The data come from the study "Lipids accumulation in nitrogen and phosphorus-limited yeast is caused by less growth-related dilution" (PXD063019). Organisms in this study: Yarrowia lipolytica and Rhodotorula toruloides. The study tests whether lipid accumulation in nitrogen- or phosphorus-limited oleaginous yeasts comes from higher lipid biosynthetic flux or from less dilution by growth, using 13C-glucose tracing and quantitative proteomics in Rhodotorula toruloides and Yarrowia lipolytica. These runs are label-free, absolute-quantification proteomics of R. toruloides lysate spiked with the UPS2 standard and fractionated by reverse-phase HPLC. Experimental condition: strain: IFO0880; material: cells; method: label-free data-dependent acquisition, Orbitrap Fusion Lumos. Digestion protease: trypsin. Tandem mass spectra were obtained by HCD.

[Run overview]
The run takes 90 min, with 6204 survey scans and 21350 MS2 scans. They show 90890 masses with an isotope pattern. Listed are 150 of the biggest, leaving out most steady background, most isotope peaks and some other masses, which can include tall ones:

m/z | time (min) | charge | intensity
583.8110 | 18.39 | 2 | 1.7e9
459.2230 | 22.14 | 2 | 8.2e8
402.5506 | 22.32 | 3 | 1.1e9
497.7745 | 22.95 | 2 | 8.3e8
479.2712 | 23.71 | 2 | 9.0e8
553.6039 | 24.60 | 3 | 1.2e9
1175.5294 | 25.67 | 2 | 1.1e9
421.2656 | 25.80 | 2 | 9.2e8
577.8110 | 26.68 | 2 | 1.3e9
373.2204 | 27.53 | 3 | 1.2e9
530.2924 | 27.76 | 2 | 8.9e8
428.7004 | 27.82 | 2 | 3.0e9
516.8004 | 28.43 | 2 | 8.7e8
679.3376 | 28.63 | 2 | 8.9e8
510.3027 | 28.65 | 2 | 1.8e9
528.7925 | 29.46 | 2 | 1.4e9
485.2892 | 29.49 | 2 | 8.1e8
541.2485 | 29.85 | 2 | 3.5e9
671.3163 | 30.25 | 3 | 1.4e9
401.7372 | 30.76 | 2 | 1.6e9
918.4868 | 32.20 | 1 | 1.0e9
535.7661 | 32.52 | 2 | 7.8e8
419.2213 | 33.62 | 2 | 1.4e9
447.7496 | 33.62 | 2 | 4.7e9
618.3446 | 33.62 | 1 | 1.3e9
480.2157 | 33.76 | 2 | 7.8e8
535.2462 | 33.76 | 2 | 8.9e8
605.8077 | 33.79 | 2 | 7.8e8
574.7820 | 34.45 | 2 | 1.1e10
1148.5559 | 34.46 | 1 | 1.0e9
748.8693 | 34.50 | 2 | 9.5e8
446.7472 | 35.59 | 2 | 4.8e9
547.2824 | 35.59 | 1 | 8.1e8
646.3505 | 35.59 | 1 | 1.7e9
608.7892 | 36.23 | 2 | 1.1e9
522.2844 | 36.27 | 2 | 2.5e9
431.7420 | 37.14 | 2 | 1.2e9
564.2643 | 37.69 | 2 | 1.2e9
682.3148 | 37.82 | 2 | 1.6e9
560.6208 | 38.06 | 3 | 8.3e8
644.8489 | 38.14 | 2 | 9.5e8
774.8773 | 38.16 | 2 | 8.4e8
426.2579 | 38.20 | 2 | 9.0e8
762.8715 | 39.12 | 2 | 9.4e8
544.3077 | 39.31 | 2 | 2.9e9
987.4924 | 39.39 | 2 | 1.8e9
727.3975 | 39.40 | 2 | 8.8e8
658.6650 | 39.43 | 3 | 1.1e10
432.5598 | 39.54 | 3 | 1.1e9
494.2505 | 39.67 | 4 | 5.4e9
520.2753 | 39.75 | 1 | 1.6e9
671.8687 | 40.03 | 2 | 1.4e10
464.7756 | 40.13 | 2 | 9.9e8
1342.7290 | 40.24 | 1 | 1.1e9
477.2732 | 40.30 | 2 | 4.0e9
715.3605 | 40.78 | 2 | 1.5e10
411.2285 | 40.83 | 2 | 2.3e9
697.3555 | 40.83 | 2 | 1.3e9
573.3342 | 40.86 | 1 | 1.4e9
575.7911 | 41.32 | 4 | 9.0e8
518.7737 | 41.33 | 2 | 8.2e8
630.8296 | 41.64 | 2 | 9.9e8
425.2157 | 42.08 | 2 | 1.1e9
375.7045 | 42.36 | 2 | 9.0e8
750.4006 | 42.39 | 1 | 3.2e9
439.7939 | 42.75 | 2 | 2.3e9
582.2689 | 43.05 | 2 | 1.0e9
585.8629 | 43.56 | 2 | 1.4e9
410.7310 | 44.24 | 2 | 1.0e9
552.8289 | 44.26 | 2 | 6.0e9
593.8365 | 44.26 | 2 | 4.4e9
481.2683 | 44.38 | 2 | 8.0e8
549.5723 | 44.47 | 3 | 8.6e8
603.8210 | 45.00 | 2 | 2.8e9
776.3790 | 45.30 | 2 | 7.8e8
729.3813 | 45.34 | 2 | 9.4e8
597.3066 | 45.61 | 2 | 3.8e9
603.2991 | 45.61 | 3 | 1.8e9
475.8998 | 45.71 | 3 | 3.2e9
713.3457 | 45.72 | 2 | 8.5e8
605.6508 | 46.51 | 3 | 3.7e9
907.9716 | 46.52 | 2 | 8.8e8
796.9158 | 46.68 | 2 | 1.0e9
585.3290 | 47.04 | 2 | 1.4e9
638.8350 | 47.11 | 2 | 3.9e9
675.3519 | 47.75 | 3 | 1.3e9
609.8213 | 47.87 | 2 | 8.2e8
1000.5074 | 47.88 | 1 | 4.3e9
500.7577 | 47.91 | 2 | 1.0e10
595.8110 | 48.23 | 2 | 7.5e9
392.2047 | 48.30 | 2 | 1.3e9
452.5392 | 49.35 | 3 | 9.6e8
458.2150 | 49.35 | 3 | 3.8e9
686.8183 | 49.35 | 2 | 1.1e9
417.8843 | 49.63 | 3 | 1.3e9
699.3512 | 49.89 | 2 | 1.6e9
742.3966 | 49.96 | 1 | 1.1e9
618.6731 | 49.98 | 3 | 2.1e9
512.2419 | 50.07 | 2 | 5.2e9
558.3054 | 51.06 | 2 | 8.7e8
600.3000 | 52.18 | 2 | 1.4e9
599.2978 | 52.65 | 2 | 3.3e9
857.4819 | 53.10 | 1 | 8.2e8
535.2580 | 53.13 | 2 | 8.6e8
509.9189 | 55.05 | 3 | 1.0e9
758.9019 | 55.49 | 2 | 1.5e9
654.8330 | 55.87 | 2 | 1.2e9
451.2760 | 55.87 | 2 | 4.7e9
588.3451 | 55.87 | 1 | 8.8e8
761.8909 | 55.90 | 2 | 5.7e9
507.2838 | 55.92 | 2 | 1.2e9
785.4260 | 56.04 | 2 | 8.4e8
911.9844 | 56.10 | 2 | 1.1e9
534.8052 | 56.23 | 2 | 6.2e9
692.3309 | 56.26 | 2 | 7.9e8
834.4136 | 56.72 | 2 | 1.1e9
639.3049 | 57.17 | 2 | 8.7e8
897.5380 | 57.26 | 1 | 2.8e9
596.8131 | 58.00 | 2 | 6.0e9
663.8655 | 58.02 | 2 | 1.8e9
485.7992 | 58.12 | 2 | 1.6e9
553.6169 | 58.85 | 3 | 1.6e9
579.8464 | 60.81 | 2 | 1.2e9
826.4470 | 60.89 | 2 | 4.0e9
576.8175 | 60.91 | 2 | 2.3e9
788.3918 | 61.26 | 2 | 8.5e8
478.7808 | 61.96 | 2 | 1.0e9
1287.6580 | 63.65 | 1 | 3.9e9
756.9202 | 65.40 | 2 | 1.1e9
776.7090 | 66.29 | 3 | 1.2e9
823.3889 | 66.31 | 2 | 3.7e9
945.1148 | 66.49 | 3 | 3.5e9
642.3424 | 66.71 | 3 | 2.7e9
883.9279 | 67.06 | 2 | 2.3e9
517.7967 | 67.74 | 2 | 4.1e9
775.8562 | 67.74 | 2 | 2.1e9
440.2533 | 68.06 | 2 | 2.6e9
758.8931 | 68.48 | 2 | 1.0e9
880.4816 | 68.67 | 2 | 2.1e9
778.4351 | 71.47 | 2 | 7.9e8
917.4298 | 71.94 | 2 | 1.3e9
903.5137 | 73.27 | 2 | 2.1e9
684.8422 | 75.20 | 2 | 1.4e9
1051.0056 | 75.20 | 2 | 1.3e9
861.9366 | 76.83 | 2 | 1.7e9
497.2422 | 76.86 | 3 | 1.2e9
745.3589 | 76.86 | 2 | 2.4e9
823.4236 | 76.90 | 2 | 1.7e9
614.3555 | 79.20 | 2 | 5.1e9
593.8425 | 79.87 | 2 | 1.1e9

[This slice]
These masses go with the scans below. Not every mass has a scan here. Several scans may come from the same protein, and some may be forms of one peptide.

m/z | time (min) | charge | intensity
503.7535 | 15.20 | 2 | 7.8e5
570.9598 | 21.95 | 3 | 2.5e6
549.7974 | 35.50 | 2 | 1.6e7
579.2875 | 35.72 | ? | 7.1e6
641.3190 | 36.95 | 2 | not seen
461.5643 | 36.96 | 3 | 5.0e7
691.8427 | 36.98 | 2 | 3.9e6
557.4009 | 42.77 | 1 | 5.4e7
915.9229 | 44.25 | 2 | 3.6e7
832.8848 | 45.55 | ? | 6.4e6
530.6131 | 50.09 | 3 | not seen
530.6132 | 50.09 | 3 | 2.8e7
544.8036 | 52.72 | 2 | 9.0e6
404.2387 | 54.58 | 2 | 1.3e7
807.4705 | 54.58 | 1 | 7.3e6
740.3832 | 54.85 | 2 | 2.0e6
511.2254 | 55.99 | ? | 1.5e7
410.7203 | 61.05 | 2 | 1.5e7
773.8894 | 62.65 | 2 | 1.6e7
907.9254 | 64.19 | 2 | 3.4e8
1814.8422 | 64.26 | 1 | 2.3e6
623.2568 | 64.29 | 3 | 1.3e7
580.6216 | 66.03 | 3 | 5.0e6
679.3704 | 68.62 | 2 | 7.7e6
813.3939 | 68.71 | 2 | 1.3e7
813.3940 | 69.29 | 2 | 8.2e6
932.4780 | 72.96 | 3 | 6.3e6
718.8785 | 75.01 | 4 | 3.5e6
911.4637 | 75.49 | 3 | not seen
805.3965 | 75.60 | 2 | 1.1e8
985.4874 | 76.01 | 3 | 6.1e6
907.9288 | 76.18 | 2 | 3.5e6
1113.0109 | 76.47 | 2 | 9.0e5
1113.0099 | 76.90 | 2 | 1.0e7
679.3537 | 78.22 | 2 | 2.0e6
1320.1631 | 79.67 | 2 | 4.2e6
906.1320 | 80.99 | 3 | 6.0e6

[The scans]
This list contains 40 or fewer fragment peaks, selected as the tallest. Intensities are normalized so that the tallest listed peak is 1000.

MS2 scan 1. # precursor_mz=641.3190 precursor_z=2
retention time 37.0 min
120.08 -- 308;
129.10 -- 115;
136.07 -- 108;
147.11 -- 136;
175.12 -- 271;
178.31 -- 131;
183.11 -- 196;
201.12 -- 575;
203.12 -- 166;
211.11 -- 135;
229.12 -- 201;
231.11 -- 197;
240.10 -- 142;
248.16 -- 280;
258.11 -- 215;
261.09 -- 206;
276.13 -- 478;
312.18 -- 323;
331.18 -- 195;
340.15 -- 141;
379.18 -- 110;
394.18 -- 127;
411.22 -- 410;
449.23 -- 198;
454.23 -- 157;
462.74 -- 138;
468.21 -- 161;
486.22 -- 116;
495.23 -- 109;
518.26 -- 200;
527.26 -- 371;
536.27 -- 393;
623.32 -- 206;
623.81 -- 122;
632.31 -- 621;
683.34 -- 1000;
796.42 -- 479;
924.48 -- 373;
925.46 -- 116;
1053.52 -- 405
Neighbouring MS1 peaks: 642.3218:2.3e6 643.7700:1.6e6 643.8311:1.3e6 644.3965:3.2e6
Annotated peaks:
y1 175.12
y2 312.18
y3 449.23
y4 536.27
y5 683.34
y6 796.42
y7 924.48
y7^2 462.74
y8 1053.52
y8^2 527.26
b2 229.12
b4 486.22
y4-18 518.26
y7-17^2 454.23
b2-18 211.11
b3-18 340.15
b4-18 468.21
a2 201.12
p-18^2 632.31
EQ-18 internal 240.10
EQ internal 258.11
immonium F 120.08
Hits:
- EVEQIFSHHR, 0.99
Source protein: Capsule protein, glycosyltransferase family 69 protein (Rt10032_c02g1112, A0A511KAS6)

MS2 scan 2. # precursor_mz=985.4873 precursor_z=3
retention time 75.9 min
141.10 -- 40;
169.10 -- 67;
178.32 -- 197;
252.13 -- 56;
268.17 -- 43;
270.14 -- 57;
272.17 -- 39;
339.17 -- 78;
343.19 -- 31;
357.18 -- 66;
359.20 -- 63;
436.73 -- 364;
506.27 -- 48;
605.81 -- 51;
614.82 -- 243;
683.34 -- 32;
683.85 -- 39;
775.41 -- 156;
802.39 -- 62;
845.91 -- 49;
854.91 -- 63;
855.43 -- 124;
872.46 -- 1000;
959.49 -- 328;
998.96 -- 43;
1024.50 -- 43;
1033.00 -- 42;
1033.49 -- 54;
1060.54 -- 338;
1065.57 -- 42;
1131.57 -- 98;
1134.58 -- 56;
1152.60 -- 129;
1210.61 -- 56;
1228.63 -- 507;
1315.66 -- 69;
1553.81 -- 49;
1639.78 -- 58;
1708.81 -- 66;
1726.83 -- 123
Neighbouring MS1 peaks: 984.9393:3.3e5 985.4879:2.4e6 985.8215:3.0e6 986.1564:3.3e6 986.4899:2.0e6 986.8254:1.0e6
Annotated peaks:
y2 272.17
y3 359.20
y4 506.27
y7 775.41
y8 872.46
y8^2 436.73
y9 959.49
y10 1060.54
y11 1131.57
y12 1228.63
y12^2 614.82
y13 1315.66
b4 343.19
b8 855.43
b10 1065.57
b11 1152.60
b16 1639.78
b17 1726.83
y12-18 1210.61
y12-18^2 605.81
b3-18 268.17
b11-18 1134.58
b17-18 1708.81
b17-18^2 854.91
b21-18^2 1033.00
PA-28 internal 141.10
PA internal 169.10
PAT-18 internal 252.13
PAT internal 270.14
SPAT internal 357.18
Hits:
- ATLGFDIHPLSPSDTSSPATSPPTAFSPR, 0.99
Source protein: Transcription regulator (Rt10032_c12g4736, A0A511KK20)

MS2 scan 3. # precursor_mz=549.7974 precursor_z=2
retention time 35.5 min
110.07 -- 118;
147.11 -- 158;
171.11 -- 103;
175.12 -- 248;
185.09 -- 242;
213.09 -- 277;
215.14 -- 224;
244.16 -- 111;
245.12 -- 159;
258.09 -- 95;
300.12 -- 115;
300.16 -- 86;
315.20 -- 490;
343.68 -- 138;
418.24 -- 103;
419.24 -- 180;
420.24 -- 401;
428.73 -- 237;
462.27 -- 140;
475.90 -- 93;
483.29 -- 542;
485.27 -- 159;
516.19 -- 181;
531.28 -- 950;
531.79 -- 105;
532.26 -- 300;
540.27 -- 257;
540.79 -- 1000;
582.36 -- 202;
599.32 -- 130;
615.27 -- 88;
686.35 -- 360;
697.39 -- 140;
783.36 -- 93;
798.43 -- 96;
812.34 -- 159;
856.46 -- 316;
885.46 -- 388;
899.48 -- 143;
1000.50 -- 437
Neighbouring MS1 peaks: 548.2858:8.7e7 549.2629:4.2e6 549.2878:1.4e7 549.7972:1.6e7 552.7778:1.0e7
Annotated peaks:
y1 175.12
y4 462.27
y5 599.32
y6 686.35
y6^2 343.68
y8 856.46
y8^2 428.73
y9^2 485.27
b3 300.16
y2-17 245.12
a2 215.14
p-18^2 540.79
immonium H 110.07
Hits:
- ELGLSHSLSR, 0.99
Source protein: Nucleolar protein 58 (FGENESH: predicted gene_1.768, A0A0K3C8G5)

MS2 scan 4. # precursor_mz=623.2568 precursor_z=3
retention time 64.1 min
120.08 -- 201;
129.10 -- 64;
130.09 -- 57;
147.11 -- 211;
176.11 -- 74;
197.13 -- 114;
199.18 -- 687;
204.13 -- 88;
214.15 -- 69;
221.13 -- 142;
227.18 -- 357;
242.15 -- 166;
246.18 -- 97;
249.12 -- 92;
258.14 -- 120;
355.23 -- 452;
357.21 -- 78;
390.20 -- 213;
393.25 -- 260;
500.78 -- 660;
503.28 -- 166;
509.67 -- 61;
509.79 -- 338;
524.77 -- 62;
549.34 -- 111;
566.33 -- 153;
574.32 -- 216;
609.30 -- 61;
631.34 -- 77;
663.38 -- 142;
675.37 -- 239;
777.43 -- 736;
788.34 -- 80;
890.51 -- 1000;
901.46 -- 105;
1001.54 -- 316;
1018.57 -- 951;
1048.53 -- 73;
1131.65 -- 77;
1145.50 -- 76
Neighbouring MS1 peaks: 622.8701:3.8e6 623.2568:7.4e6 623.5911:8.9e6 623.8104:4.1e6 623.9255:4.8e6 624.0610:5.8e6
Annotated peaks:
y1 147.11
y2 204.13
y4 390.20
y5 503.28
y6 574.32
y7 675.37
b2 249.12
y1-18 129.10
y1-17 130.09
a2 221.13
immonium F 120.08
Hits:
- FTSTASAVEDMTAIGEGK with an iron(III) ion in place of three protons (+52.911 Da); the site is not settled, 0.40
- something unlisted, 0.60
Source protein: Nucleolar protein 58 (FGENESH: predicted gene_1.768, A0A0K3C8G5), if the peptide is right

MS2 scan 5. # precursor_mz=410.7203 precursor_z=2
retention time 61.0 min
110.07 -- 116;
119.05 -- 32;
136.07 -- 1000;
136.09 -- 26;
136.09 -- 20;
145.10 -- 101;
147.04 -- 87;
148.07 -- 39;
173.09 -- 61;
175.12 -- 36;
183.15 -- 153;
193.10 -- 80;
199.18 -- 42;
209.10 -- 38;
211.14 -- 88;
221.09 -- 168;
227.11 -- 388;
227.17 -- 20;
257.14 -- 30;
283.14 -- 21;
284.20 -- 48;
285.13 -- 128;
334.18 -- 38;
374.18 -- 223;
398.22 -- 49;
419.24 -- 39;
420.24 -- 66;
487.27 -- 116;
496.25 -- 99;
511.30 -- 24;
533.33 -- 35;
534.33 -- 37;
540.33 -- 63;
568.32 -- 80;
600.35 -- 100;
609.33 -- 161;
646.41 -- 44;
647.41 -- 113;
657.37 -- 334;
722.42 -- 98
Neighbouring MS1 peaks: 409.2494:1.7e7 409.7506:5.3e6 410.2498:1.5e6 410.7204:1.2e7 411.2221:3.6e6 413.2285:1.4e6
Annotated peaks:
y2 227.11
y3 374.18
y4 487.27
y5 600.35
y6 657.37
b2 221.09
b3 334.18
y2-18 209.10
a2 193.10
LI-28 internal 199.18
LI internal 227.17
FH-28 internal 257.14
GLI internal 284.20
FH internal 285.13
IFH internal 398.22
LIFH internal 511.30
immonium H 110.07
immonium Y 136.07
Hits:
- YGLIFHA, 0.99
Source protein: Nucleolar protein 58 (FGENESH: predicted gene_1.768, A0A0K3C8G5)

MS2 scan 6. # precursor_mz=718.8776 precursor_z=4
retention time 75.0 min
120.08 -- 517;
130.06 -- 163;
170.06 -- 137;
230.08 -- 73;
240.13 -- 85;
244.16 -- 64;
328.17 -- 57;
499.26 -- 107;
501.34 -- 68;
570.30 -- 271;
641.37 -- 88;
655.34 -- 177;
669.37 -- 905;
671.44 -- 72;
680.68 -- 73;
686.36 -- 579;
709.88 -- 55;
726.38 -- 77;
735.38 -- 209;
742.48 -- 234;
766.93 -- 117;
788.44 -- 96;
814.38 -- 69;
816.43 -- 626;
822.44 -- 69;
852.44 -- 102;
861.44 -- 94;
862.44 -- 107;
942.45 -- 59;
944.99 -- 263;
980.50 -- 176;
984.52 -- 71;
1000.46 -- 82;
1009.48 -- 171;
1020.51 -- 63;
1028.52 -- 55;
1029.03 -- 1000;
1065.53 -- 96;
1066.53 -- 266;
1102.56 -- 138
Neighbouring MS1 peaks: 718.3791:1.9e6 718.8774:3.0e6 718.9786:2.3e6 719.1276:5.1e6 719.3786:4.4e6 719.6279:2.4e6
Annotated peaks:
y5 501.34
y7 671.44
y8 742.48
y16^2 766.93
y18^2 944.99
y19^2 980.50
y20^2 1029.03
y20^3 686.36
y21^2 1102.56
y21^3 735.38
b4 499.26
b5 570.30
b6 669.37
b7 816.43
b9 984.52
y17-17^2 822.44
y20-17^2 1020.51
b18-18^2 1000.46
a6 641.37
a7 788.44
ND internal 230.08
immonium F 120.08
Hits:
- RINDAVFPAC(nem)QGGPHNNTIAAVAVALK, 0.90
Source protein: glycine hydroxymethyltransferase (FGENESH: predicted gene_10.321, A0A0K3CKY5)

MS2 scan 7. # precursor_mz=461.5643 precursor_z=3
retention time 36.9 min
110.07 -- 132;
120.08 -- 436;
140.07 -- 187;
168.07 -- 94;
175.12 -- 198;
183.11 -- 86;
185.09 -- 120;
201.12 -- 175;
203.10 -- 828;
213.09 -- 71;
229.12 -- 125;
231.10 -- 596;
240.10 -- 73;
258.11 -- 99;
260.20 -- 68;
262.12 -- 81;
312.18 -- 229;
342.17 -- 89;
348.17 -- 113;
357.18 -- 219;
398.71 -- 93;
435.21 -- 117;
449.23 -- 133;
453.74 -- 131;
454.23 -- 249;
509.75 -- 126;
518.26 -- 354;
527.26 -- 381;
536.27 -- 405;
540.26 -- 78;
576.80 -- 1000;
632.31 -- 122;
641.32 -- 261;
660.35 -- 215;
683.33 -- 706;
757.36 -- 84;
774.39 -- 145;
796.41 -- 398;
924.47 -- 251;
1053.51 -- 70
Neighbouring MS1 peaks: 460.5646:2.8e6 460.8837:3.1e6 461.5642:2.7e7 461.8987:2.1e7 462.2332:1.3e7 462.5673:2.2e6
Compared with scan 1, the neutral mass is about 101.05 Da heavier. Shared peaks include scan 1's y2, y3, y4, y5, y6, y7, y8 and y8^2.
Annotated peaks:
y1 175.12
y2 312.18
y3 449.23
y4 536.27
y5 683.33
y5^2 342.17
y6 796.41
y6^2 398.71
y7 924.47
y8 1053.51
y8^2 527.26
y9^2 576.80
y10^2 641.32
b2 231.10
y4-18 518.26
y7-18^2 453.74
y7-17^2 454.23
y10-18^2 632.31
b2-18 213.09
a2 203.10
EV-28 internal 201.12
EV internal 229.12
EQ-18 internal 240.10
EQ internal 258.11
VEQ internal 357.18
immonium H 110.07
immonium F 120.08
Hits:
- TEVEQIFSHHR, 0.99
Source protein: Capsule protein, glycosyltransferase family 69 protein (Rt10032_c02g1112, A0A511KAS6)

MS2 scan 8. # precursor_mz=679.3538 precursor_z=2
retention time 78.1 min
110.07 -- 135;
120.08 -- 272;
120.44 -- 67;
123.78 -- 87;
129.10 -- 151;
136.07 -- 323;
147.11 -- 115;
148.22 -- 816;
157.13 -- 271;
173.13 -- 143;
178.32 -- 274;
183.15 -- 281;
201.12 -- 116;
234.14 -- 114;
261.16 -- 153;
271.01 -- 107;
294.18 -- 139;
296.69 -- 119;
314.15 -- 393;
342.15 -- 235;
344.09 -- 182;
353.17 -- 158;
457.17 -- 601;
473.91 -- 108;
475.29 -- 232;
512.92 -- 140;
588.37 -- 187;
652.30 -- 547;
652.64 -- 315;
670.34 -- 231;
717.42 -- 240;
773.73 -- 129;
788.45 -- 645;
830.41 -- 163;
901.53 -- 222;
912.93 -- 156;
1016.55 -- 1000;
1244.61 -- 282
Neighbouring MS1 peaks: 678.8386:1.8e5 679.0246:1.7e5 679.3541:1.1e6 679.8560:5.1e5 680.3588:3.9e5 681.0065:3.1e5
Annotated peaks:
y1 147.11
y2 261.16
y4 475.29
y5 588.37
y6 717.42
y7 788.45
y8 901.53
y9 1016.55
y10 1244.61
b2 342.15
b3 457.17
y1-18 129.10
a2 314.15
p-18^2 670.34
C(nem)D internal 344.09
Hits:
- LC(nem)DLAEITLNK, 0.99
Source protein: glycine hydroxymethyltransferase (FGENESH: predicted gene_10.321, A0A0K3CKY5)

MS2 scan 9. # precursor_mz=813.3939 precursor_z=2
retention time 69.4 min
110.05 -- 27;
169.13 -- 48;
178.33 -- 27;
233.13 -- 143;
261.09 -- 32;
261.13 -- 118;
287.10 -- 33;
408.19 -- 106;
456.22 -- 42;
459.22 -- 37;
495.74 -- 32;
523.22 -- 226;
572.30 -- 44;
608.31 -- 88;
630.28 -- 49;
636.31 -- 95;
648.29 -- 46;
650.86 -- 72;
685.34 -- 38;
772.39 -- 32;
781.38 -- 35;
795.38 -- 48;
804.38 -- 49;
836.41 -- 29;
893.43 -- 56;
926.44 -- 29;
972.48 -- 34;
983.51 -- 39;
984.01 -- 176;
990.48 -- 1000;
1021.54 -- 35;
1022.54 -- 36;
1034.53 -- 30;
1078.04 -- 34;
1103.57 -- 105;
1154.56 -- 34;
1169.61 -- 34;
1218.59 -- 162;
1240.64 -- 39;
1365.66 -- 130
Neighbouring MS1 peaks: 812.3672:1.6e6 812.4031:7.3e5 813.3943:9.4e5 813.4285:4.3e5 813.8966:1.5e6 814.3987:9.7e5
Annotated peaks:
y8 836.41
y9 893.43
y10 990.48
y10^2 495.74
y11 1103.57
y12 1218.59
y13 1365.66
b2 261.13
b3 408.19
b4 523.22
b5 636.31
y10-18 972.48
b4-64 459.22
a2 233.13
a5 608.31
p-18^2 804.38
Hits:
- M(ox)LFDLPGSSGTELSR, 0.90
Source protein: RHTO0S13e00210g1_1 (RHTO0S_13e00210g, A0A061BI66)

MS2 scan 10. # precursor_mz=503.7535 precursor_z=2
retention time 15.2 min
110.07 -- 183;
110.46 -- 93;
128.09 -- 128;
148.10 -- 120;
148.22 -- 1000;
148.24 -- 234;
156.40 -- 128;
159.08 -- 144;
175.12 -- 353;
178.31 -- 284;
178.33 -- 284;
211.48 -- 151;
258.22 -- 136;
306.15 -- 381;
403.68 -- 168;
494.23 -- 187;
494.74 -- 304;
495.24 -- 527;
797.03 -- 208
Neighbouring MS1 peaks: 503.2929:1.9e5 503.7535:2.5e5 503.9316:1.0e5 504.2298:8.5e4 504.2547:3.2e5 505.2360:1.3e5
Annotated peaks: nothing assigned
Hits: no confident match

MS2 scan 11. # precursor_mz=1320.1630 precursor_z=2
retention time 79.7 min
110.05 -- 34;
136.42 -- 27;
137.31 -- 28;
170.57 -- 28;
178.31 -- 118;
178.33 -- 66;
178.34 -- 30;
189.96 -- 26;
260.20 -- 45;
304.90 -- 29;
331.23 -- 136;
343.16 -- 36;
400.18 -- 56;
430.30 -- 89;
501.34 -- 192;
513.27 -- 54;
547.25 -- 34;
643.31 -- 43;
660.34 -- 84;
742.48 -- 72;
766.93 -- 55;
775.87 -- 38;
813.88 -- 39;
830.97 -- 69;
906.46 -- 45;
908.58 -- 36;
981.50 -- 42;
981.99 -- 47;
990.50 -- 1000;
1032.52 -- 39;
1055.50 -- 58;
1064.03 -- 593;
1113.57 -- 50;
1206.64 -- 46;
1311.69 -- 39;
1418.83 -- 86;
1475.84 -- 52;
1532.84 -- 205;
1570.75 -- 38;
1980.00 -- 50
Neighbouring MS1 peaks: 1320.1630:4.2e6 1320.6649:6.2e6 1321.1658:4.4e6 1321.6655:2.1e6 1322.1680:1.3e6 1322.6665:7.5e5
Relative to scan 6, this peptide measures about 233.17 Da lighter. Shared peaks include scan 6's y5, y8 and y16^2.
Annotated peaks:
y2 260.20
y3 331.23
y4 430.30
y5 501.34
y8 742.48
y14 1418.83
y15 1475.84
y16 1532.84
y16^2 766.93
y17^2 830.97
y18^2 906.46
y20 1980.00
y20^2 990.50
y21^2 1064.03
y22^2 1113.57
b3 343.16
b5 513.27
b6 660.34
y20-18^2 981.50
y20-17^2 981.99
b6-17 643.31
NDAV internal 400.18
Hits:
- INDAVFPAC(triox)QGGPHNNTIAAVAVALK, 0.90
Source protein: glycine hydroxymethyltransferase (FGENESH: predicted gene_10.321, A0A0K3CKY5)

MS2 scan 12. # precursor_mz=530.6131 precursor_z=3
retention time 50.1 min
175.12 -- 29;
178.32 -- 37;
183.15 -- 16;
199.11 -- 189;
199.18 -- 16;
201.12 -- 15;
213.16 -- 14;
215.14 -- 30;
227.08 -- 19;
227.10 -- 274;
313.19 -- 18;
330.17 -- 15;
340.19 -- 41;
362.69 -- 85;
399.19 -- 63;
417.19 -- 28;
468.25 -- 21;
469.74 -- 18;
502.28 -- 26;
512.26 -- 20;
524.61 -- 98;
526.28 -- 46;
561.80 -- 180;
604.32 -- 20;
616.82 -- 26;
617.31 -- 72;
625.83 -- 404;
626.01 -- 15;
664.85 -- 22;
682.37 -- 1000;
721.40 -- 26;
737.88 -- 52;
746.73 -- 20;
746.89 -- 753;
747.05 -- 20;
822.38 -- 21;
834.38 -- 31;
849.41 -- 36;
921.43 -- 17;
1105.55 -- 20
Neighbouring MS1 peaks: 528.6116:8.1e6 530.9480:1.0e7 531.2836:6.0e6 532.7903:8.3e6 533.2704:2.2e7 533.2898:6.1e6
Annotated peaks:
y1 175.12
y5^2 362.69
y7^2 469.74
y8^2 526.28
y9^2 561.80
y10^2 625.83
y11^2 682.37
y12^2 746.89
b2 227.10
b3 340.19
b4 468.25
y6-17 822.38
y10-18^2 616.82
y10-17^2 617.31
y12-18^2 737.88
a2 199.11
p-18^3 524.61
LV internal 213.16
IQA internal 313.19
Hits:
- PEIQALVDRETYR, 0.99
Source protein: glycine hydroxymethyltransferase (FGENESH: predicted gene_10.321, A0A0K3CKY5)

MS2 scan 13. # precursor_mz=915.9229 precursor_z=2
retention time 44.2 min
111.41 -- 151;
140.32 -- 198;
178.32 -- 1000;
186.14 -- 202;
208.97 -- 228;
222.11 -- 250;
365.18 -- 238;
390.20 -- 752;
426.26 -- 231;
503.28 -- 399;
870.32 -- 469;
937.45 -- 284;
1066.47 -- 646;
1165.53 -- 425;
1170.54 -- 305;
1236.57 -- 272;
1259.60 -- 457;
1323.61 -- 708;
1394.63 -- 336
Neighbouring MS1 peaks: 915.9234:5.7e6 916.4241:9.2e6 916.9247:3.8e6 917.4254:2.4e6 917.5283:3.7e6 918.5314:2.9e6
Annotated peaks:
y4 390.20
y5 503.28
y10 1066.47
y11 1165.53
y12 1236.57
y13 1323.61
y14 1394.63
y13-64 1259.60
Hits:
- FTSTASAVEDM(ox)TAIGEGK, 0.90
Source protein: Nucleolar protein 58 (FGENESH: predicted gene_1.768, A0A0K3C8G5)

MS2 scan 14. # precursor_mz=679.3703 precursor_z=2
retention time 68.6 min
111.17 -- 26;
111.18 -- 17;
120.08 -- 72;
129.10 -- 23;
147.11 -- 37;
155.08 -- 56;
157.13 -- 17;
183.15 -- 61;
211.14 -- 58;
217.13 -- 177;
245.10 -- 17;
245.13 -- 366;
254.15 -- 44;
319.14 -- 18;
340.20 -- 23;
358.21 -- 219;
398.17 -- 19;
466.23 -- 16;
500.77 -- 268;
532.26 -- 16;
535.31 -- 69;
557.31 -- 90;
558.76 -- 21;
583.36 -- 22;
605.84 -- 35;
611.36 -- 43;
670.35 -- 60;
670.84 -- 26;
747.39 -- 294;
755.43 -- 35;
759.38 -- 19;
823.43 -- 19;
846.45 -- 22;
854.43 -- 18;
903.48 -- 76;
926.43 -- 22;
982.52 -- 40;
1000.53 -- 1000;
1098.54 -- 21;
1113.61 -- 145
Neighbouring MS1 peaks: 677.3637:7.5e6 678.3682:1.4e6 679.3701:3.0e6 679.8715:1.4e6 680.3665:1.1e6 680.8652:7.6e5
Annotated peaks:
y1 147.11
y5 535.31
y7 747.39
y8 846.45
y9 903.48
y10 1000.53
y10^2 500.77
y11 1113.61
y11^2 557.31
y12^2 605.84
b2 245.13
b3 358.21
b6 611.36
b8 823.43
b11 1098.54
y1-18 129.10
y10-18 982.52
b3-18 340.20
a2 217.13
a6 583.36
PG internal 155.08
PL-28 internal 183.15
PL internal 211.14
PGV internal 254.15
PGVPD internal 466.23
immonium F 120.08
Hits:
- FPLPGVPDSSTIK, 0.99
Source protein: glycine hydroxymethyltransferase (FGENESH: predicted gene_10.321, A0A0K3CKY5)

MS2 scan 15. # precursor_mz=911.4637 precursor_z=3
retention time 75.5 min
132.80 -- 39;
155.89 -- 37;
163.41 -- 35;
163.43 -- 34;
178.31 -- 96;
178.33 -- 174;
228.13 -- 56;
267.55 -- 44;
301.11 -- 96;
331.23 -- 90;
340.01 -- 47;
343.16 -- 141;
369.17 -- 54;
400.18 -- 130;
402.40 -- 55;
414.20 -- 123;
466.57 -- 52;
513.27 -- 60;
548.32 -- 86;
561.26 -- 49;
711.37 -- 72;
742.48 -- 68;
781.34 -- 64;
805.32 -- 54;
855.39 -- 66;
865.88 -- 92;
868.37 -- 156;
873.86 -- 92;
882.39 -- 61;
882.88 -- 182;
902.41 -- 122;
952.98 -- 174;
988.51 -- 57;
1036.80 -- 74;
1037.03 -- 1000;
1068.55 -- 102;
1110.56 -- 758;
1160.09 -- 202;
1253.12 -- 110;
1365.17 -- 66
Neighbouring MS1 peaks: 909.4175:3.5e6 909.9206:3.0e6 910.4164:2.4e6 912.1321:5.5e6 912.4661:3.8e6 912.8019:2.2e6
Annotated peaks:
y3 331.23
y8 742.48
y18^2 952.98
y19^2 988.51
y20^2 1037.03
y21^2 1110.56
y22^2 1160.09
y24^2 1253.12
b2 228.13
b3 343.16
b4 414.20
b5 513.27
NDA internal 301.11
NDAV internal 400.18
Hits:
- INDAVFPAC(nem)QGGPH(ox)NNTIAAVAVALK, 0.35
- INDAVFPAC(nem)QGGP(ox)HNNTIAAVAVALK, 0.05
- something unlisted, 0.60
Source protein: glycine hydroxymethyltransferase (FGENESH: predicted gene_10.321, A0A0K3CKY5), if the peptide is right

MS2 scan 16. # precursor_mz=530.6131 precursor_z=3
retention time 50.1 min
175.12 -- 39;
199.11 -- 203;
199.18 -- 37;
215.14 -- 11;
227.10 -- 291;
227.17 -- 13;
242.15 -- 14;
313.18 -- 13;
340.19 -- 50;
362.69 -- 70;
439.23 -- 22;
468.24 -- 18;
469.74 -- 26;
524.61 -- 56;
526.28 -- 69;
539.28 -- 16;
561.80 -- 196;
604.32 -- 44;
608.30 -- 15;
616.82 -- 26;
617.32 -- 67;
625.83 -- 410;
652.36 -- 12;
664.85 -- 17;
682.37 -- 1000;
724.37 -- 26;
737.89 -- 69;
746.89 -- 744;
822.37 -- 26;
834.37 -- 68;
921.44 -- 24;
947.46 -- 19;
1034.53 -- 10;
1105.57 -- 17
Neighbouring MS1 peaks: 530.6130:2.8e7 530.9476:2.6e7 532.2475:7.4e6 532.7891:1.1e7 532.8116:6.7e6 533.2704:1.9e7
Same precursor as scan 12 and at about the same time. The peaks in common include that scan's y1, y5^2, y7^2, y8^2, y9^2, y10^2, y11^2 and y12^2.
Annotated peaks:
y1 175.12
y3 439.23
y5 724.37
y5^2 362.69
y7^2 469.74
y8^2 526.28
y9^2 561.80
y10^2 625.83
y11^2 682.37
y12^2 746.89
b2 227.10
b3 340.19
b4 468.24
b5 539.28
b6 652.36
y6-17 822.37
y7-17 921.44
y8-17 1034.53
y9-17 1105.57
y10-18^2 616.82
y10-17^2 617.32
y12-18^2 737.89
a2 199.11
p-18^3 524.61
IQ internal 242.15
IQA internal 313.18
Hits:
- PEIQALVDRETYR, 0.99
Source protein: glycine hydroxymethyltransferase (FGENESH: predicted gene_10.321, A0A0K3CKY5)

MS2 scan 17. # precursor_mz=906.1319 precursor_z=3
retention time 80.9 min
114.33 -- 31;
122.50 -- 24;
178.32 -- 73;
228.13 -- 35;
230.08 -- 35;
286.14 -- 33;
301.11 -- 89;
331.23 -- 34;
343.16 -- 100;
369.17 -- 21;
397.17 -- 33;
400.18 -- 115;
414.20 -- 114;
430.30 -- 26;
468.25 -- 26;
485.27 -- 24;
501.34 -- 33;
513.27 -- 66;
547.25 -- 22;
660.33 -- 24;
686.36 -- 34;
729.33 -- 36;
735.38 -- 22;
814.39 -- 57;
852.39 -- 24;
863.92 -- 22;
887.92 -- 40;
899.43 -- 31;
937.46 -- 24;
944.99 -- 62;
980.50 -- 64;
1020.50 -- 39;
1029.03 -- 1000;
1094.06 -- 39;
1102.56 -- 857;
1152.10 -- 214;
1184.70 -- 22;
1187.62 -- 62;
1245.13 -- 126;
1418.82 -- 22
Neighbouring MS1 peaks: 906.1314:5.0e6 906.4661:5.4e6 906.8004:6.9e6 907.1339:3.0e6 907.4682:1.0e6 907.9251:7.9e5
Compared with scan 11, the neutral mass is about 77.06 Da heavier. The peaks in common include scan 11's b3, b5, b6, y3, y4, y5 and y14. Shifted by that mass, divided by the ion's charge: scan 11's y18^2 to 944.99, y20^2 to 1029.03, y21^2 to 1102.56, y22^2 to 1152.10.
Annotated peaks:
y3 331.23
y4 430.30
y5 501.34
y12 1184.70
y14 1418.82
y18^2 944.99
y19^2 980.50
y20^2 1029.03
y21^2 1102.56
y22^2 1152.10
y23^2 1187.62
y24^2 1245.13
b2 228.13
b3 343.16
b4 414.20
b5 513.27
b6 660.33
y21-17^2 1094.06
b4-17 397.17
a5 485.27
ND internal 230.08
DAV internal 286.14
NDA internal 301.11
NDAV internal 400.18
Hits:
- INDAVFPAC(nem)QGGPHNNTIAAVAVALK, 0.90
Source protein: glycine hydroxymethyltransferase (FGENESH: predicted gene_10.321, A0A0K3CKY5)

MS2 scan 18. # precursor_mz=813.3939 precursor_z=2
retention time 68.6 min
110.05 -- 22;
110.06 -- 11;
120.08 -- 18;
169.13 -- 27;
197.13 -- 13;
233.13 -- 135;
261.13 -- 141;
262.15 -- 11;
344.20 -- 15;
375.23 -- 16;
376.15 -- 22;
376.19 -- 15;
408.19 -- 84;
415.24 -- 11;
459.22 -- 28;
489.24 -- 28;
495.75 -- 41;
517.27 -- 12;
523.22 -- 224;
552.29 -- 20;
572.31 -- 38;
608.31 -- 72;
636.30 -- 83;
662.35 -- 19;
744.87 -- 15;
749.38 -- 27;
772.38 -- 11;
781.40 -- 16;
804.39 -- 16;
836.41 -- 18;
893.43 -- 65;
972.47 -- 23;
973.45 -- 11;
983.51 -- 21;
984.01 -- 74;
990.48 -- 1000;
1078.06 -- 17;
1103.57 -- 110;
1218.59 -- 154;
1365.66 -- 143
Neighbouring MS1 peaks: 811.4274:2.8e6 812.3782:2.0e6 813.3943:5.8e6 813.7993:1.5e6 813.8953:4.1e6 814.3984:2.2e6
Same precursor as scan 9. Shared peaks include that scan's b5, y8, y9, y10, y10^2, y11, y12 and y13.
Annotated peaks:
y2 262.15
y3 375.23
y6 662.35
y7 749.38
y8 836.41
y9 893.43
y10 990.48
y10^2 495.75
y11 1103.57
y11^2 552.29
y12 1218.59
y13 1365.66
b2 261.13
b3 408.19
b4 523.22
b5 636.30
y10-18 972.47
y10-17 973.45
b2-64 197.13
b3-64 344.20
b4-64 459.22
b5-64 572.31
a2 233.13
a5 608.31
p-64^2 781.40
p-18^2 804.39
immonium F 120.08
Hits:
- M(ox)LFDLPGSSGTELSR, 0.99
Source protein: RHTO0S13e00210g1_1 (RHTO0S_13e00210g, A0A061BI66)

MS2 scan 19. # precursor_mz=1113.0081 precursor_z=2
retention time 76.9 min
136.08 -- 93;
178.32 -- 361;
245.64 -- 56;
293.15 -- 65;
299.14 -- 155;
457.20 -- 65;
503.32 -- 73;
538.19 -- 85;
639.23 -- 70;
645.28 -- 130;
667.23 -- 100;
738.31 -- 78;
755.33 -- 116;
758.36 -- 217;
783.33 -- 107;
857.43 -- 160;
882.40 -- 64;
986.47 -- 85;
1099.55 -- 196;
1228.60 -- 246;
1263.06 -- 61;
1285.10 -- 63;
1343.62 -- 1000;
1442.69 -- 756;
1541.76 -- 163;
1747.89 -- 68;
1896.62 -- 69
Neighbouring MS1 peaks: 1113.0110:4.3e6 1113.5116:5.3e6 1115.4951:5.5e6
Annotated peaks:
y4 645.28
y5 758.36
y6 857.43
y7 986.47
y8 1099.55
y9 1228.60
y10 1343.62
y11 1442.69
y12 1541.76
b7 783.33
b8 882.40
b5-17 538.19
b6-17 667.23
a2 299.14
a7 755.33
immonium Y 136.08
Hits:
- YYGGNEVVDELEVLC(nem)QNR, 0.99
Source protein: glycine hydroxymethyltransferase (FGENESH: predicted gene_10.321, A0A0K3CKY5)

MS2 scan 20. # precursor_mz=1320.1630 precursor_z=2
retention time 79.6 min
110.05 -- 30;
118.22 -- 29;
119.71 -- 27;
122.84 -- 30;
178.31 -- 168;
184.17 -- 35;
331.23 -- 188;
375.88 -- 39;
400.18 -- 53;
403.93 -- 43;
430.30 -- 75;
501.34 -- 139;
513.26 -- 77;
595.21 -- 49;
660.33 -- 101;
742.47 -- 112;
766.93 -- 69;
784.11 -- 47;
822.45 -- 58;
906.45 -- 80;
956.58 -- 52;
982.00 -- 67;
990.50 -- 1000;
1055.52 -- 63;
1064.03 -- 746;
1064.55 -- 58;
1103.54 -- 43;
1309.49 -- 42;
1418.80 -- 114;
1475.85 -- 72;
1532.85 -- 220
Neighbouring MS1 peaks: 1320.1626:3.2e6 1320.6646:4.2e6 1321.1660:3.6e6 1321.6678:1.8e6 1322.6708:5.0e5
Annotated peaks:
y3 331.23
y4 430.30
y5 501.34
y8 742.47
y14 1418.80
y16 1532.85
y16^2 766.93
y18^2 906.45
y20^2 990.50
y21^2 1064.03
b5 513.26
b6 660.33
y21-17^2 1055.52
NDAV internal 400.18
Hits:
- INDAVFPAC(triox)QGGPHNNTIAAVAVALK, 0.40
- something unlisted, 0.60
Source protein: glycine hydroxymethyltransferase (FGENESH: predicted gene_10.321, A0A0K3CKY5), if the peptide is right

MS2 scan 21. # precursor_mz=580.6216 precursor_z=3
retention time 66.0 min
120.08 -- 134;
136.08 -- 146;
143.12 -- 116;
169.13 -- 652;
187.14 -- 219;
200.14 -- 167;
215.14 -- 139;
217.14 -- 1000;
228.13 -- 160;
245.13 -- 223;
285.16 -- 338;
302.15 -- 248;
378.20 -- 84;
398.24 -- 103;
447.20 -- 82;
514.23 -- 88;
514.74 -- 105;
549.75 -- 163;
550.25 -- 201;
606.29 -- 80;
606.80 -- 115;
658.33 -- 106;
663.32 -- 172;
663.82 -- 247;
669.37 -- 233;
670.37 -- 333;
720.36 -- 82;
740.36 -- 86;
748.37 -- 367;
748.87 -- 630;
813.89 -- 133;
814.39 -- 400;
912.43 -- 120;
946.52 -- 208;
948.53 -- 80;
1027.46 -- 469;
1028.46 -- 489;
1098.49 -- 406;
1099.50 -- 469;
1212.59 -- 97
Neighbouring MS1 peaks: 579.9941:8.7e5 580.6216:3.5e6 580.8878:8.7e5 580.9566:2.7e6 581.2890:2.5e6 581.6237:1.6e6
Annotated peaks:
y4 447.20
y9 912.43
y10 1027.46
y10^2 514.23
y11 1098.49
y11^2 549.75
y12^2 606.29
y13^2 663.32
y15^2 748.37
y16^2 813.89
b2 245.13
b3 302.15
a2 217.14
GLN internal 285.16
GLNL internal 398.24
immonium Y 136.08
y10^2+i 514.74
y11^2+i 550.25
y12^2+i 606.80
y13^2+i 663.82
y15^2+i 748.87
y10+i 1028.46
y11+i 1099.50
Hits:
- IMGLNLADGGHLTHGAY, 0.99
Source protein: glycine hydroxymethyltransferase (FGENESH: predicted gene_10.321, A0A0K3CKY5)

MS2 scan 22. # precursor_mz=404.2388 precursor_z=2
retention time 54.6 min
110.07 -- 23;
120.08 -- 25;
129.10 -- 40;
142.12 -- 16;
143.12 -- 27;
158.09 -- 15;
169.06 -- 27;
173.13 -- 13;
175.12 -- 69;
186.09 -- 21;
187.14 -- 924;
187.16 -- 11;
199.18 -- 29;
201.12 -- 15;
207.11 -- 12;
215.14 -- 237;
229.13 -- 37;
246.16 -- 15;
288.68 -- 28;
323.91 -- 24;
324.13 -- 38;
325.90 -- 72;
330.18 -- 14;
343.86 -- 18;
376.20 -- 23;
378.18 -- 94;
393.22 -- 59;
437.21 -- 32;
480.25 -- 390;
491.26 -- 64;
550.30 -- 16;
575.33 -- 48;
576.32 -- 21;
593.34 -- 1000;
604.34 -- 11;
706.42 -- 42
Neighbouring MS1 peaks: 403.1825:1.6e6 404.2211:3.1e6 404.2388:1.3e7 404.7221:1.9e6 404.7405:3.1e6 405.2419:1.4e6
Annotated peaks:
y1 175.12
y2 246.16
y3 393.22
y4 480.25
y5 593.34
y6 706.42
b2 215.14
y1-17 158.09
y2-17 229.13
y3-17 376.20
y5-18 575.33
y5-17 576.32
a2 187.14
LS-28 internal 173.13
LS internal 201.12
immonium F 120.08
Hits:
- TLLSFAR, 0.99
Source protein: Capsule protein, glycosyltransferase family 69 protein (Rt10032_c02g1112, A0A511KAS6)

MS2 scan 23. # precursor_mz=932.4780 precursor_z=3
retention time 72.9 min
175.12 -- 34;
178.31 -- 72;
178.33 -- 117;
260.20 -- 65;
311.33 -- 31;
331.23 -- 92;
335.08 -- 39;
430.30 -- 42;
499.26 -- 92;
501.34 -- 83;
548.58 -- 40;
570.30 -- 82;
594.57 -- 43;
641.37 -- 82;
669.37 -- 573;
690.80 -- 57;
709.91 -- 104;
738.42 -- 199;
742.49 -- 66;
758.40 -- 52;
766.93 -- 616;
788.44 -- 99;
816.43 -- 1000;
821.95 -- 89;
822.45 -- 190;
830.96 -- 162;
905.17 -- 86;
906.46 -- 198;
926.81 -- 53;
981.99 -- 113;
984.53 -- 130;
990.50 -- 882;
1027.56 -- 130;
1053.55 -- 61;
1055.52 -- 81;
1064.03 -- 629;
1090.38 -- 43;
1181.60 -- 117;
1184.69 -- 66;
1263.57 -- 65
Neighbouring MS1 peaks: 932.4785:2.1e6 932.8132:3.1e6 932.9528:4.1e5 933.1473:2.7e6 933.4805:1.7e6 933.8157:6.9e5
Relative to scan 6, the neutral mass is about 77.07 Da lighter. The peaks in common include that scan's b4, b5, b6, b7, b9, y5, y8 and y16^2. Moved by the same mass, divided by the ion's charge: that scan's y18^2 to 906.46, y20^2 to 990.50, y21^2 to 1064.03.
Annotated peaks:
y2 260.20
y3 331.23
y4 430.30
y5 501.34
y8 742.49
y12 1184.69
y14^2 709.91
y15^2 738.42
y16^2 766.93
y17^2 830.96
y18^2 906.46
y20^2 990.50
y21^2 1064.03
b4 499.26
b5 570.30
b6 669.37
b7 816.43
b9 984.53
b11 1263.57
y17-18^2 821.95
y17-17^2 822.45
y20-17^2 981.99
y21-17^2 1055.52
a6 641.37
a7 788.44
p-17^3 926.81
Hits:
- RINDAVFPAC(triox)QGGPHNNTIAAVAVALK, 0.90
Source protein: glycine hydroxymethyltransferase (FGENESH: predicted gene_10.321, A0A0K3CKY5)

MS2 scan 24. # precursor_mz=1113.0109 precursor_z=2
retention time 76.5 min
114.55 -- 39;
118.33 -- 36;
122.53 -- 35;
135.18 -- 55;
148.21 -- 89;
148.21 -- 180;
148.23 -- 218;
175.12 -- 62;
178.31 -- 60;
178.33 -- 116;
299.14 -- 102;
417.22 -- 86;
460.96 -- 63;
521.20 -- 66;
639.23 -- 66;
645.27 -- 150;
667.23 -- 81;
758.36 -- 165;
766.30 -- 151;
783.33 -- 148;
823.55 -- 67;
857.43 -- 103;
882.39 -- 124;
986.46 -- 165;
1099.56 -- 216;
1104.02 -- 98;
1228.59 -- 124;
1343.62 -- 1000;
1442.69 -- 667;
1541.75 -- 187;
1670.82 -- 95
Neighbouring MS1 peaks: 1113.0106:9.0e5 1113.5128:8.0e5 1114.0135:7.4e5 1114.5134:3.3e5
Same precursor as scan 19 and at about the same time. The peaks in common include scan 19's y5, y6, y7, y8, y9, y10, y11 and y12.
Annotated peaks:
y1 175.12
y3 417.22
y4 645.27
y5 758.36
y6 857.43
y7 986.46
y8 1099.56
y9 1228.59
y10 1343.62
y11 1442.69
y12 1541.75
y13 1670.82
b7 783.33
b8 882.39
b6-17 667.23
b7-17 766.30
a2 299.14
p-18^2 1104.02
Hits:
- YYGGNEVVDELEVLC(nem)QNR, 0.99
Source protein: glycine hydroxymethyltransferase (FGENESH: predicted gene_10.321, A0A0K3CKY5)

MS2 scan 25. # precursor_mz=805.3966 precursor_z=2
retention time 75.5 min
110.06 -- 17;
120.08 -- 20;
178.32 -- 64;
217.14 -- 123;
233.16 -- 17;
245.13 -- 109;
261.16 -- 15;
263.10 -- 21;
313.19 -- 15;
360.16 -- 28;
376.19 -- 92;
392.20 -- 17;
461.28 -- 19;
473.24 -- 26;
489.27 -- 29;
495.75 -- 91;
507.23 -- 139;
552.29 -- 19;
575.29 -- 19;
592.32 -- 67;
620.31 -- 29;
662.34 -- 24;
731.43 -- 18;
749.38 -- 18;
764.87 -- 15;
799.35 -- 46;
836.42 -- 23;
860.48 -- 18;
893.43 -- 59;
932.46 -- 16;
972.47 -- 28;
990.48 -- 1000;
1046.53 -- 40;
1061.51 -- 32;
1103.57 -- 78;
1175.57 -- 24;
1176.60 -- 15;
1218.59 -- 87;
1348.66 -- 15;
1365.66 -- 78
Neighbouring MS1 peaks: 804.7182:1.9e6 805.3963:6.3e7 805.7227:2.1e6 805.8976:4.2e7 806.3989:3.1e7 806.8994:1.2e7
Compared with scan 9, the neutral mass is about 15.99 Da lighter. Shared peaks include scan 9's y9, y10, y10^2, y11, y12 and y13. Moved by the same mass: scan 9's b2 to 245.13, b3 to 392.20, b4 to 507.23, b5 to 620.31.
Annotated peaks:
y6 662.34
y7 749.38
y9 893.43
y10 990.48
y10^2 495.75
y11 1103.57
y11^2 552.29
y12 1218.59
y13 1365.66
b2 245.13
b3 392.20
b4 507.23
b5 620.31
y10-18 972.47
a2 217.14
a5 592.32
FD internal 263.10
LFD internal 376.19
LFDL internal 489.27
immonium F 120.08
Hits:
- MLFDLPGSSGTELSR, 0.99
Source protein: RHTO0S13e00210g1_1 (RHTO0S_13e00210g, A0A061BI66)
Probably mixed in: EHAWQFPQGGVEGEESLIEAAK (3+), giving y7 731.43, b6 799.35, y10 1046.53, y11 1175.57

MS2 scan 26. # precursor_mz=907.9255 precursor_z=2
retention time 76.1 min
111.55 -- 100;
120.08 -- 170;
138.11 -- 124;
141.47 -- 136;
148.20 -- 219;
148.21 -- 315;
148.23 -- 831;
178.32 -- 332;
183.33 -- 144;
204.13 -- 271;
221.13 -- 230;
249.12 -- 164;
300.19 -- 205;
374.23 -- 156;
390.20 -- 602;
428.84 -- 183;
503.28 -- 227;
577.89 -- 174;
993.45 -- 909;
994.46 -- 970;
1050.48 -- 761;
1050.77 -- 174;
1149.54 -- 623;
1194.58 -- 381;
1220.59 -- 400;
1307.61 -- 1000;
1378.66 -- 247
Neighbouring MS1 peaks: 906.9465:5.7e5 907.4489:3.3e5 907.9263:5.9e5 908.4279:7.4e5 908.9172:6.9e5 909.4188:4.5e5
Relative to scan 13, this peptide measures about 15.99 Da lighter. Recurring here: scan 13's y4 and y5. Moved by the same mass: that scan's y10 to 1050.48, y11 to 1149.54, y12 to 1220.59, y13 to 1307.61, y14 to 1378.66.
Annotated peaks:
y2 204.13
y4 390.20
y5 503.28
y10 1050.48
y11 1149.54
y12 1220.59
y13 1307.61
y14 1378.66
b2 249.12
a2 221.13
immonium F 120.08
Hits:
- FTSTASAVEDMTAIGEGK, 0.99
Source protein: Nucleolar protein 58 (FGENESH: predicted gene_1.768, A0A0K3C8G5)

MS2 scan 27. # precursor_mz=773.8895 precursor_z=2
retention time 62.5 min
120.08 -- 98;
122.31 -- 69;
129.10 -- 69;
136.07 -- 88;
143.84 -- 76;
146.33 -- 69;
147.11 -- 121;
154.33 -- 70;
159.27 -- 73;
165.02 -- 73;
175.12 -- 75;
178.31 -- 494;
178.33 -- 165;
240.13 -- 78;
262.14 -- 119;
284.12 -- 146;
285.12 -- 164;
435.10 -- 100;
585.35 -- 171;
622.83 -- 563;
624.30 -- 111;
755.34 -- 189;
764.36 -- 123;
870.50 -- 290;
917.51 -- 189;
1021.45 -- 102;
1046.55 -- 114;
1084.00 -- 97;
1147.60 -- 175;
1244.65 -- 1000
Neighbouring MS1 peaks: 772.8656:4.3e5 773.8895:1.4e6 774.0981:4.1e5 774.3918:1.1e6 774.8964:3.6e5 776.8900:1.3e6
Annotated peaks:
y1 147.11
y2 262.14
y5 585.35
y8 917.51
y9 1046.55
y10 1147.60
y11 1244.65
y11^2 622.83
y1-18 129.10
b3-18 285.12
immonium F 120.08
Hits:
- SSQPTEANFPLLDK, 0.99
Source protein: Putative tyrosine-protein phosphatase OCA1 (AAT19DRAFT_10238, A0A2T0A046)

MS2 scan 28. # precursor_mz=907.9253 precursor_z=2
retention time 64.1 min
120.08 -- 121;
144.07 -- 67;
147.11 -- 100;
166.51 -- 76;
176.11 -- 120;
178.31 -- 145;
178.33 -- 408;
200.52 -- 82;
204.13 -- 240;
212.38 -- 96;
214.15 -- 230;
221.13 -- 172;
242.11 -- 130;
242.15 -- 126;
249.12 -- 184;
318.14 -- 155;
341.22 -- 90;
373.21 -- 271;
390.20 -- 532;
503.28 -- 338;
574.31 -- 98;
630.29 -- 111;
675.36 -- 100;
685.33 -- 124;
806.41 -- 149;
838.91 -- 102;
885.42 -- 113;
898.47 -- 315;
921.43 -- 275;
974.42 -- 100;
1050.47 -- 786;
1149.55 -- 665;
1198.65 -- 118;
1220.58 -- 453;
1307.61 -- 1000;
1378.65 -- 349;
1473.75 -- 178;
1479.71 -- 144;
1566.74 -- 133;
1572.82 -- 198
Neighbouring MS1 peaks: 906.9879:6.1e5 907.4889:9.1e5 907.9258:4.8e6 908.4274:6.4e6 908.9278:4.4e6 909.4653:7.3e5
Same precursor as scan 26, but 12 min earlier. Recurring here: that scan's y2, y4, y5, y10, y11, y12, y13 and y14.
Annotated peaks:
y1 147.11
y2 204.13
y4 390.20
y5 503.28
y6 574.31
y7 675.36
y8 806.41
y9 921.43
y10 1050.47
y11 1149.55
y12 1220.58
y13 1307.61
y14 1378.65
y15 1479.71
y16 1566.74
b2 249.12
b3-18 318.14
a2 221.13
AIG internal 242.15
immonium F 120.08
Hits:
- FTSTASAVEDMTAIGEGK, 0.99
Source protein: Nucleolar protein 58 (FGENESH: predicted gene_1.768, A0A0K3C8G5)

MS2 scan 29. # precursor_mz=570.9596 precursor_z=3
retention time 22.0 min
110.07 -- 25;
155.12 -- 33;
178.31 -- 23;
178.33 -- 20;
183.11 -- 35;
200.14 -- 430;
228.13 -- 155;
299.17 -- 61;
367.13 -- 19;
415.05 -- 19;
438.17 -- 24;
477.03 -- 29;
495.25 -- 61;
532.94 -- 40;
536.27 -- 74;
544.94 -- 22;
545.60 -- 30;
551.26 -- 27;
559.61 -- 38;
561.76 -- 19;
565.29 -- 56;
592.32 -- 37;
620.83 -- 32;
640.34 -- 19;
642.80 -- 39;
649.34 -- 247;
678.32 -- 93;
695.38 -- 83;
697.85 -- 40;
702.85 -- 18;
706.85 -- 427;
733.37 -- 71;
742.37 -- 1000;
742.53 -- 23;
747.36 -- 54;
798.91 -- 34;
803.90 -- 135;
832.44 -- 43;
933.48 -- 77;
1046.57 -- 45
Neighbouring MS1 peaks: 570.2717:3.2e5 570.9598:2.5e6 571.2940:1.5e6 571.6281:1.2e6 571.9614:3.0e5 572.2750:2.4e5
Annotated peaks:
y6 695.38
y7 832.44
y8 933.48
y9 1046.57
y10^2 592.32
y11^2 620.83
y12^2 649.34
y13^2 706.85
y14^2 742.37
y14^3 495.25
y15^2 798.91
y15^3 532.94
b2 228.13
b3 299.17
y12-18^2 640.34
y13-18^2 697.85
y14-18^2 733.37
a2 200.14
p-17^3 565.29
DGGH internal 367.13
immonium H 110.07
Hits:
- NLADGGHLTHGAYTRK, 0.99
Source protein: glycine hydroxymethyltransferase (FGENESH: predicted gene_10.321, A0A0K3CKY5)

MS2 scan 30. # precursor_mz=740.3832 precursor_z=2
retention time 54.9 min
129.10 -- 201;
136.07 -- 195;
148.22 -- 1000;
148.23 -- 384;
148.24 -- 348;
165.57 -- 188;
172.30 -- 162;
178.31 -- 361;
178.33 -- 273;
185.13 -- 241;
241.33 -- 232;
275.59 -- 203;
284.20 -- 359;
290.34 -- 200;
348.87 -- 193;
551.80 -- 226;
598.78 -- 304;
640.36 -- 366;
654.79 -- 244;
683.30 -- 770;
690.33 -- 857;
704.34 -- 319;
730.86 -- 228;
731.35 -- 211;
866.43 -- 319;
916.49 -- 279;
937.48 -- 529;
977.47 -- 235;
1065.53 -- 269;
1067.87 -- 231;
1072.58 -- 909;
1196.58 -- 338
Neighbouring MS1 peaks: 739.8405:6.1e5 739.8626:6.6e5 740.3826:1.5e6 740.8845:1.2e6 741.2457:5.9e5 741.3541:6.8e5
Annotated peaks:
y8 866.43
y9 937.48
y10 1065.53
y11 1196.58
b2 185.13
b3 284.20
y1-18 129.10
Hits:
- LAVMQANGSVFTNK, 0.90
Source protein: glycine hydroxymethyltransferase (FGENESH: predicted gene_10.321, A0A0K3CKY5)

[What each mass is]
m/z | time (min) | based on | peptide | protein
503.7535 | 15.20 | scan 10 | not assigned | -
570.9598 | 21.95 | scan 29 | NLADGGHLTHGAYTRK | glycine hydroxymethyltransferase (A0A0K3CKY5)
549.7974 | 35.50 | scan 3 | ELGLSHSLSR | Nucleolar protein 58 (A0A0K3C8G5)
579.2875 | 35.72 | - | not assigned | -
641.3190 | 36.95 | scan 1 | EVEQIFSHHR | Capsule protein, glycosyltransferase family 69 protein (A0A511KAS6)
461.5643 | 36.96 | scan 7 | TEVEQIFSHHR | Capsule protein, glycosyltransferase family 69 protein (A0A511KAS6)
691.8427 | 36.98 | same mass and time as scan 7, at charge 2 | TEVEQIFSHHR | Capsule protein, glycosyltransferase family 69 protein (A0A511KAS6)
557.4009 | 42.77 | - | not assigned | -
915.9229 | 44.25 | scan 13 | FTSTASAVEDM(ox)TAIGEGK | Nucleolar protein 58 (A0A0K3C8G5)
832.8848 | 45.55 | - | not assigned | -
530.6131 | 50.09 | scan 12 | PEIQALVDRETYR | glycine hydroxymethyltransferase (A0A0K3CKY5)
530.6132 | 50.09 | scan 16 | PEIQALVDRETYR | glycine hydroxymethyltransferase (A0A0K3CKY5)
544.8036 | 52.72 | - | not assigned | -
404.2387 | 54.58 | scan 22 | TLLSFAR | Capsule protein, glycosyltransferase family 69 protein (A0A511KAS6)
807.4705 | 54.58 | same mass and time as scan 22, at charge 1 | TLLSFAR | Capsule protein, glycosyltransferase family 69 protein (A0A511KAS6)
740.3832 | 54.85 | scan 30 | LAVMQANGSVFTNK | glycine hydroxymethyltransferase (A0A0K3CKY5)
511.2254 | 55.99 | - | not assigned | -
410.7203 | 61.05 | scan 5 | YGLIFHA | Nucleolar protein 58 (A0A0K3C8G5)
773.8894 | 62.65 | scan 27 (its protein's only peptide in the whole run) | SSQPTEANFPLLDK | Putative tyrosine-protein phosphatase OCA1 (A0A2T0A046) (rests on one peptide)
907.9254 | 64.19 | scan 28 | FTSTASAVEDMTAIGEGK | Nucleolar protein 58 (A0A0K3C8G5)
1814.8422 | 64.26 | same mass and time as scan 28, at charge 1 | FTSTASAVEDMTAIGEGK | Nucleolar protein 58 (A0A0K3C8G5)
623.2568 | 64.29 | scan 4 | FTSTASAVEDMTAIGEGK with an iron(III) ion in place of three protons (+52.911 Da); the site is not settled (only a guess) | Nucleolar protein 58 (A0A0K3C8G5), if the peptide is right
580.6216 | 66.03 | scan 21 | IMGLNLADGGHLTHGAY | glycine hydroxymethyltransferase (A0A0K3CKY5)
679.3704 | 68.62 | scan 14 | FPLPGVPDSSTIK | glycine hydroxymethyltransferase (A0A0K3CKY5)
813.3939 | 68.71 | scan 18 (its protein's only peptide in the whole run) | M(ox)LFDLPGSSGTELSR | RHTO0S13e00210g1_1 (A0A061BI66) (rests on one peptide)
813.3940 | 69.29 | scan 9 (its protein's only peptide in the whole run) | M(ox)LFDLPGSSGTELSR | RHTO0S13e00210g1_1 (A0A061BI66) (rests on one peptide)
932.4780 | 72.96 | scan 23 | RINDAVFPAC(triox)QGGPHNNTIAAVAVALK | glycine hydroxymethyltransferase (A0A0K3CKY5)
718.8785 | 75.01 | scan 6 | RINDAVFPAC(nem)QGGPHNNTIAAVAVALK | glycine hydroxymethyltransferase (A0A0K3CKY5)
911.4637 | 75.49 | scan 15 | INDAVFPAC(nem)QGGPH(ox)NNTIAAVAVALK (only a guess) | glycine hydroxymethyltransferase (A0A0K3CKY5), if the peptide is right
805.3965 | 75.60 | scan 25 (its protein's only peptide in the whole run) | MLFDLPGSSGTELSR | RHTO0S13e00210g1_1 (A0A061BI66) (rests on one peptide)
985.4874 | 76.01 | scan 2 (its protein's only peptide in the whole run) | ATLGFDIHPLSPSDTSSPATSPPTAFSPR | Transcription regulator (A0A511KK20) (rests on one peptide)
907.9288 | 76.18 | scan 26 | FTSTASAVEDMTAIGEGK | Nucleolar protein 58 (A0A0K3C8G5)
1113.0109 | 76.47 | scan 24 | YYGGNEVVDELEVLC(nem)QNR | glycine hydroxymethyltransferase (A0A0K3CKY5)
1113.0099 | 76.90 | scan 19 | YYGGNEVVDELEVLC(nem)QNR | glycine hydroxymethyltransferase (A0A0K3CKY5)
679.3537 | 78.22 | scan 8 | LC(nem)DLAEITLNK | glycine hydroxymethyltransferase (A0A0K3CKY5)
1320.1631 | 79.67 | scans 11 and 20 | INDAVFPAC(triox)QGGPHNNTIAAVAVALK | glycine hydroxymethyltransferase (A0A0K3CKY5)
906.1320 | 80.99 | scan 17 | INDAVFPAC(nem)QGGPHNNTIAAVAVALK | glycine hydroxymethyltransferase (A0A0K3CKY5)

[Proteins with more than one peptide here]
- Scans 1, 7 and 22: 3 peptides of Capsule protein, glycosyltransferase family 69 protein (Rt10032_c02g1112, A0A511KAS6). These scans cover residues 38-44 and 179-189 of its 572 residues.
- Scans 3, 5, 13, 26 and 28: 3 peptides of Nucleolar protein 58 (FGENESH: predicted gene_1.768, A0A0K3C8G5). These scans cover residues 50-67, 143-152 and 342-348 of its 548 residues. Scan 4 may belong here too.
- Scans 6, 8, 11, 12, 14, 16, 17, 19, 21, 23, 24, 29 and 30: 9 peptides of glycine hydroxymethyltransferase (FGENESH: predicted gene_10.321, A0A0K3CKY5). These scans cover residues 23-35, 51-64, 74-91, 130-149, 272-298, 357-367 and 456-468 of its 471 residues. Scans 15 and 20 may belong here too.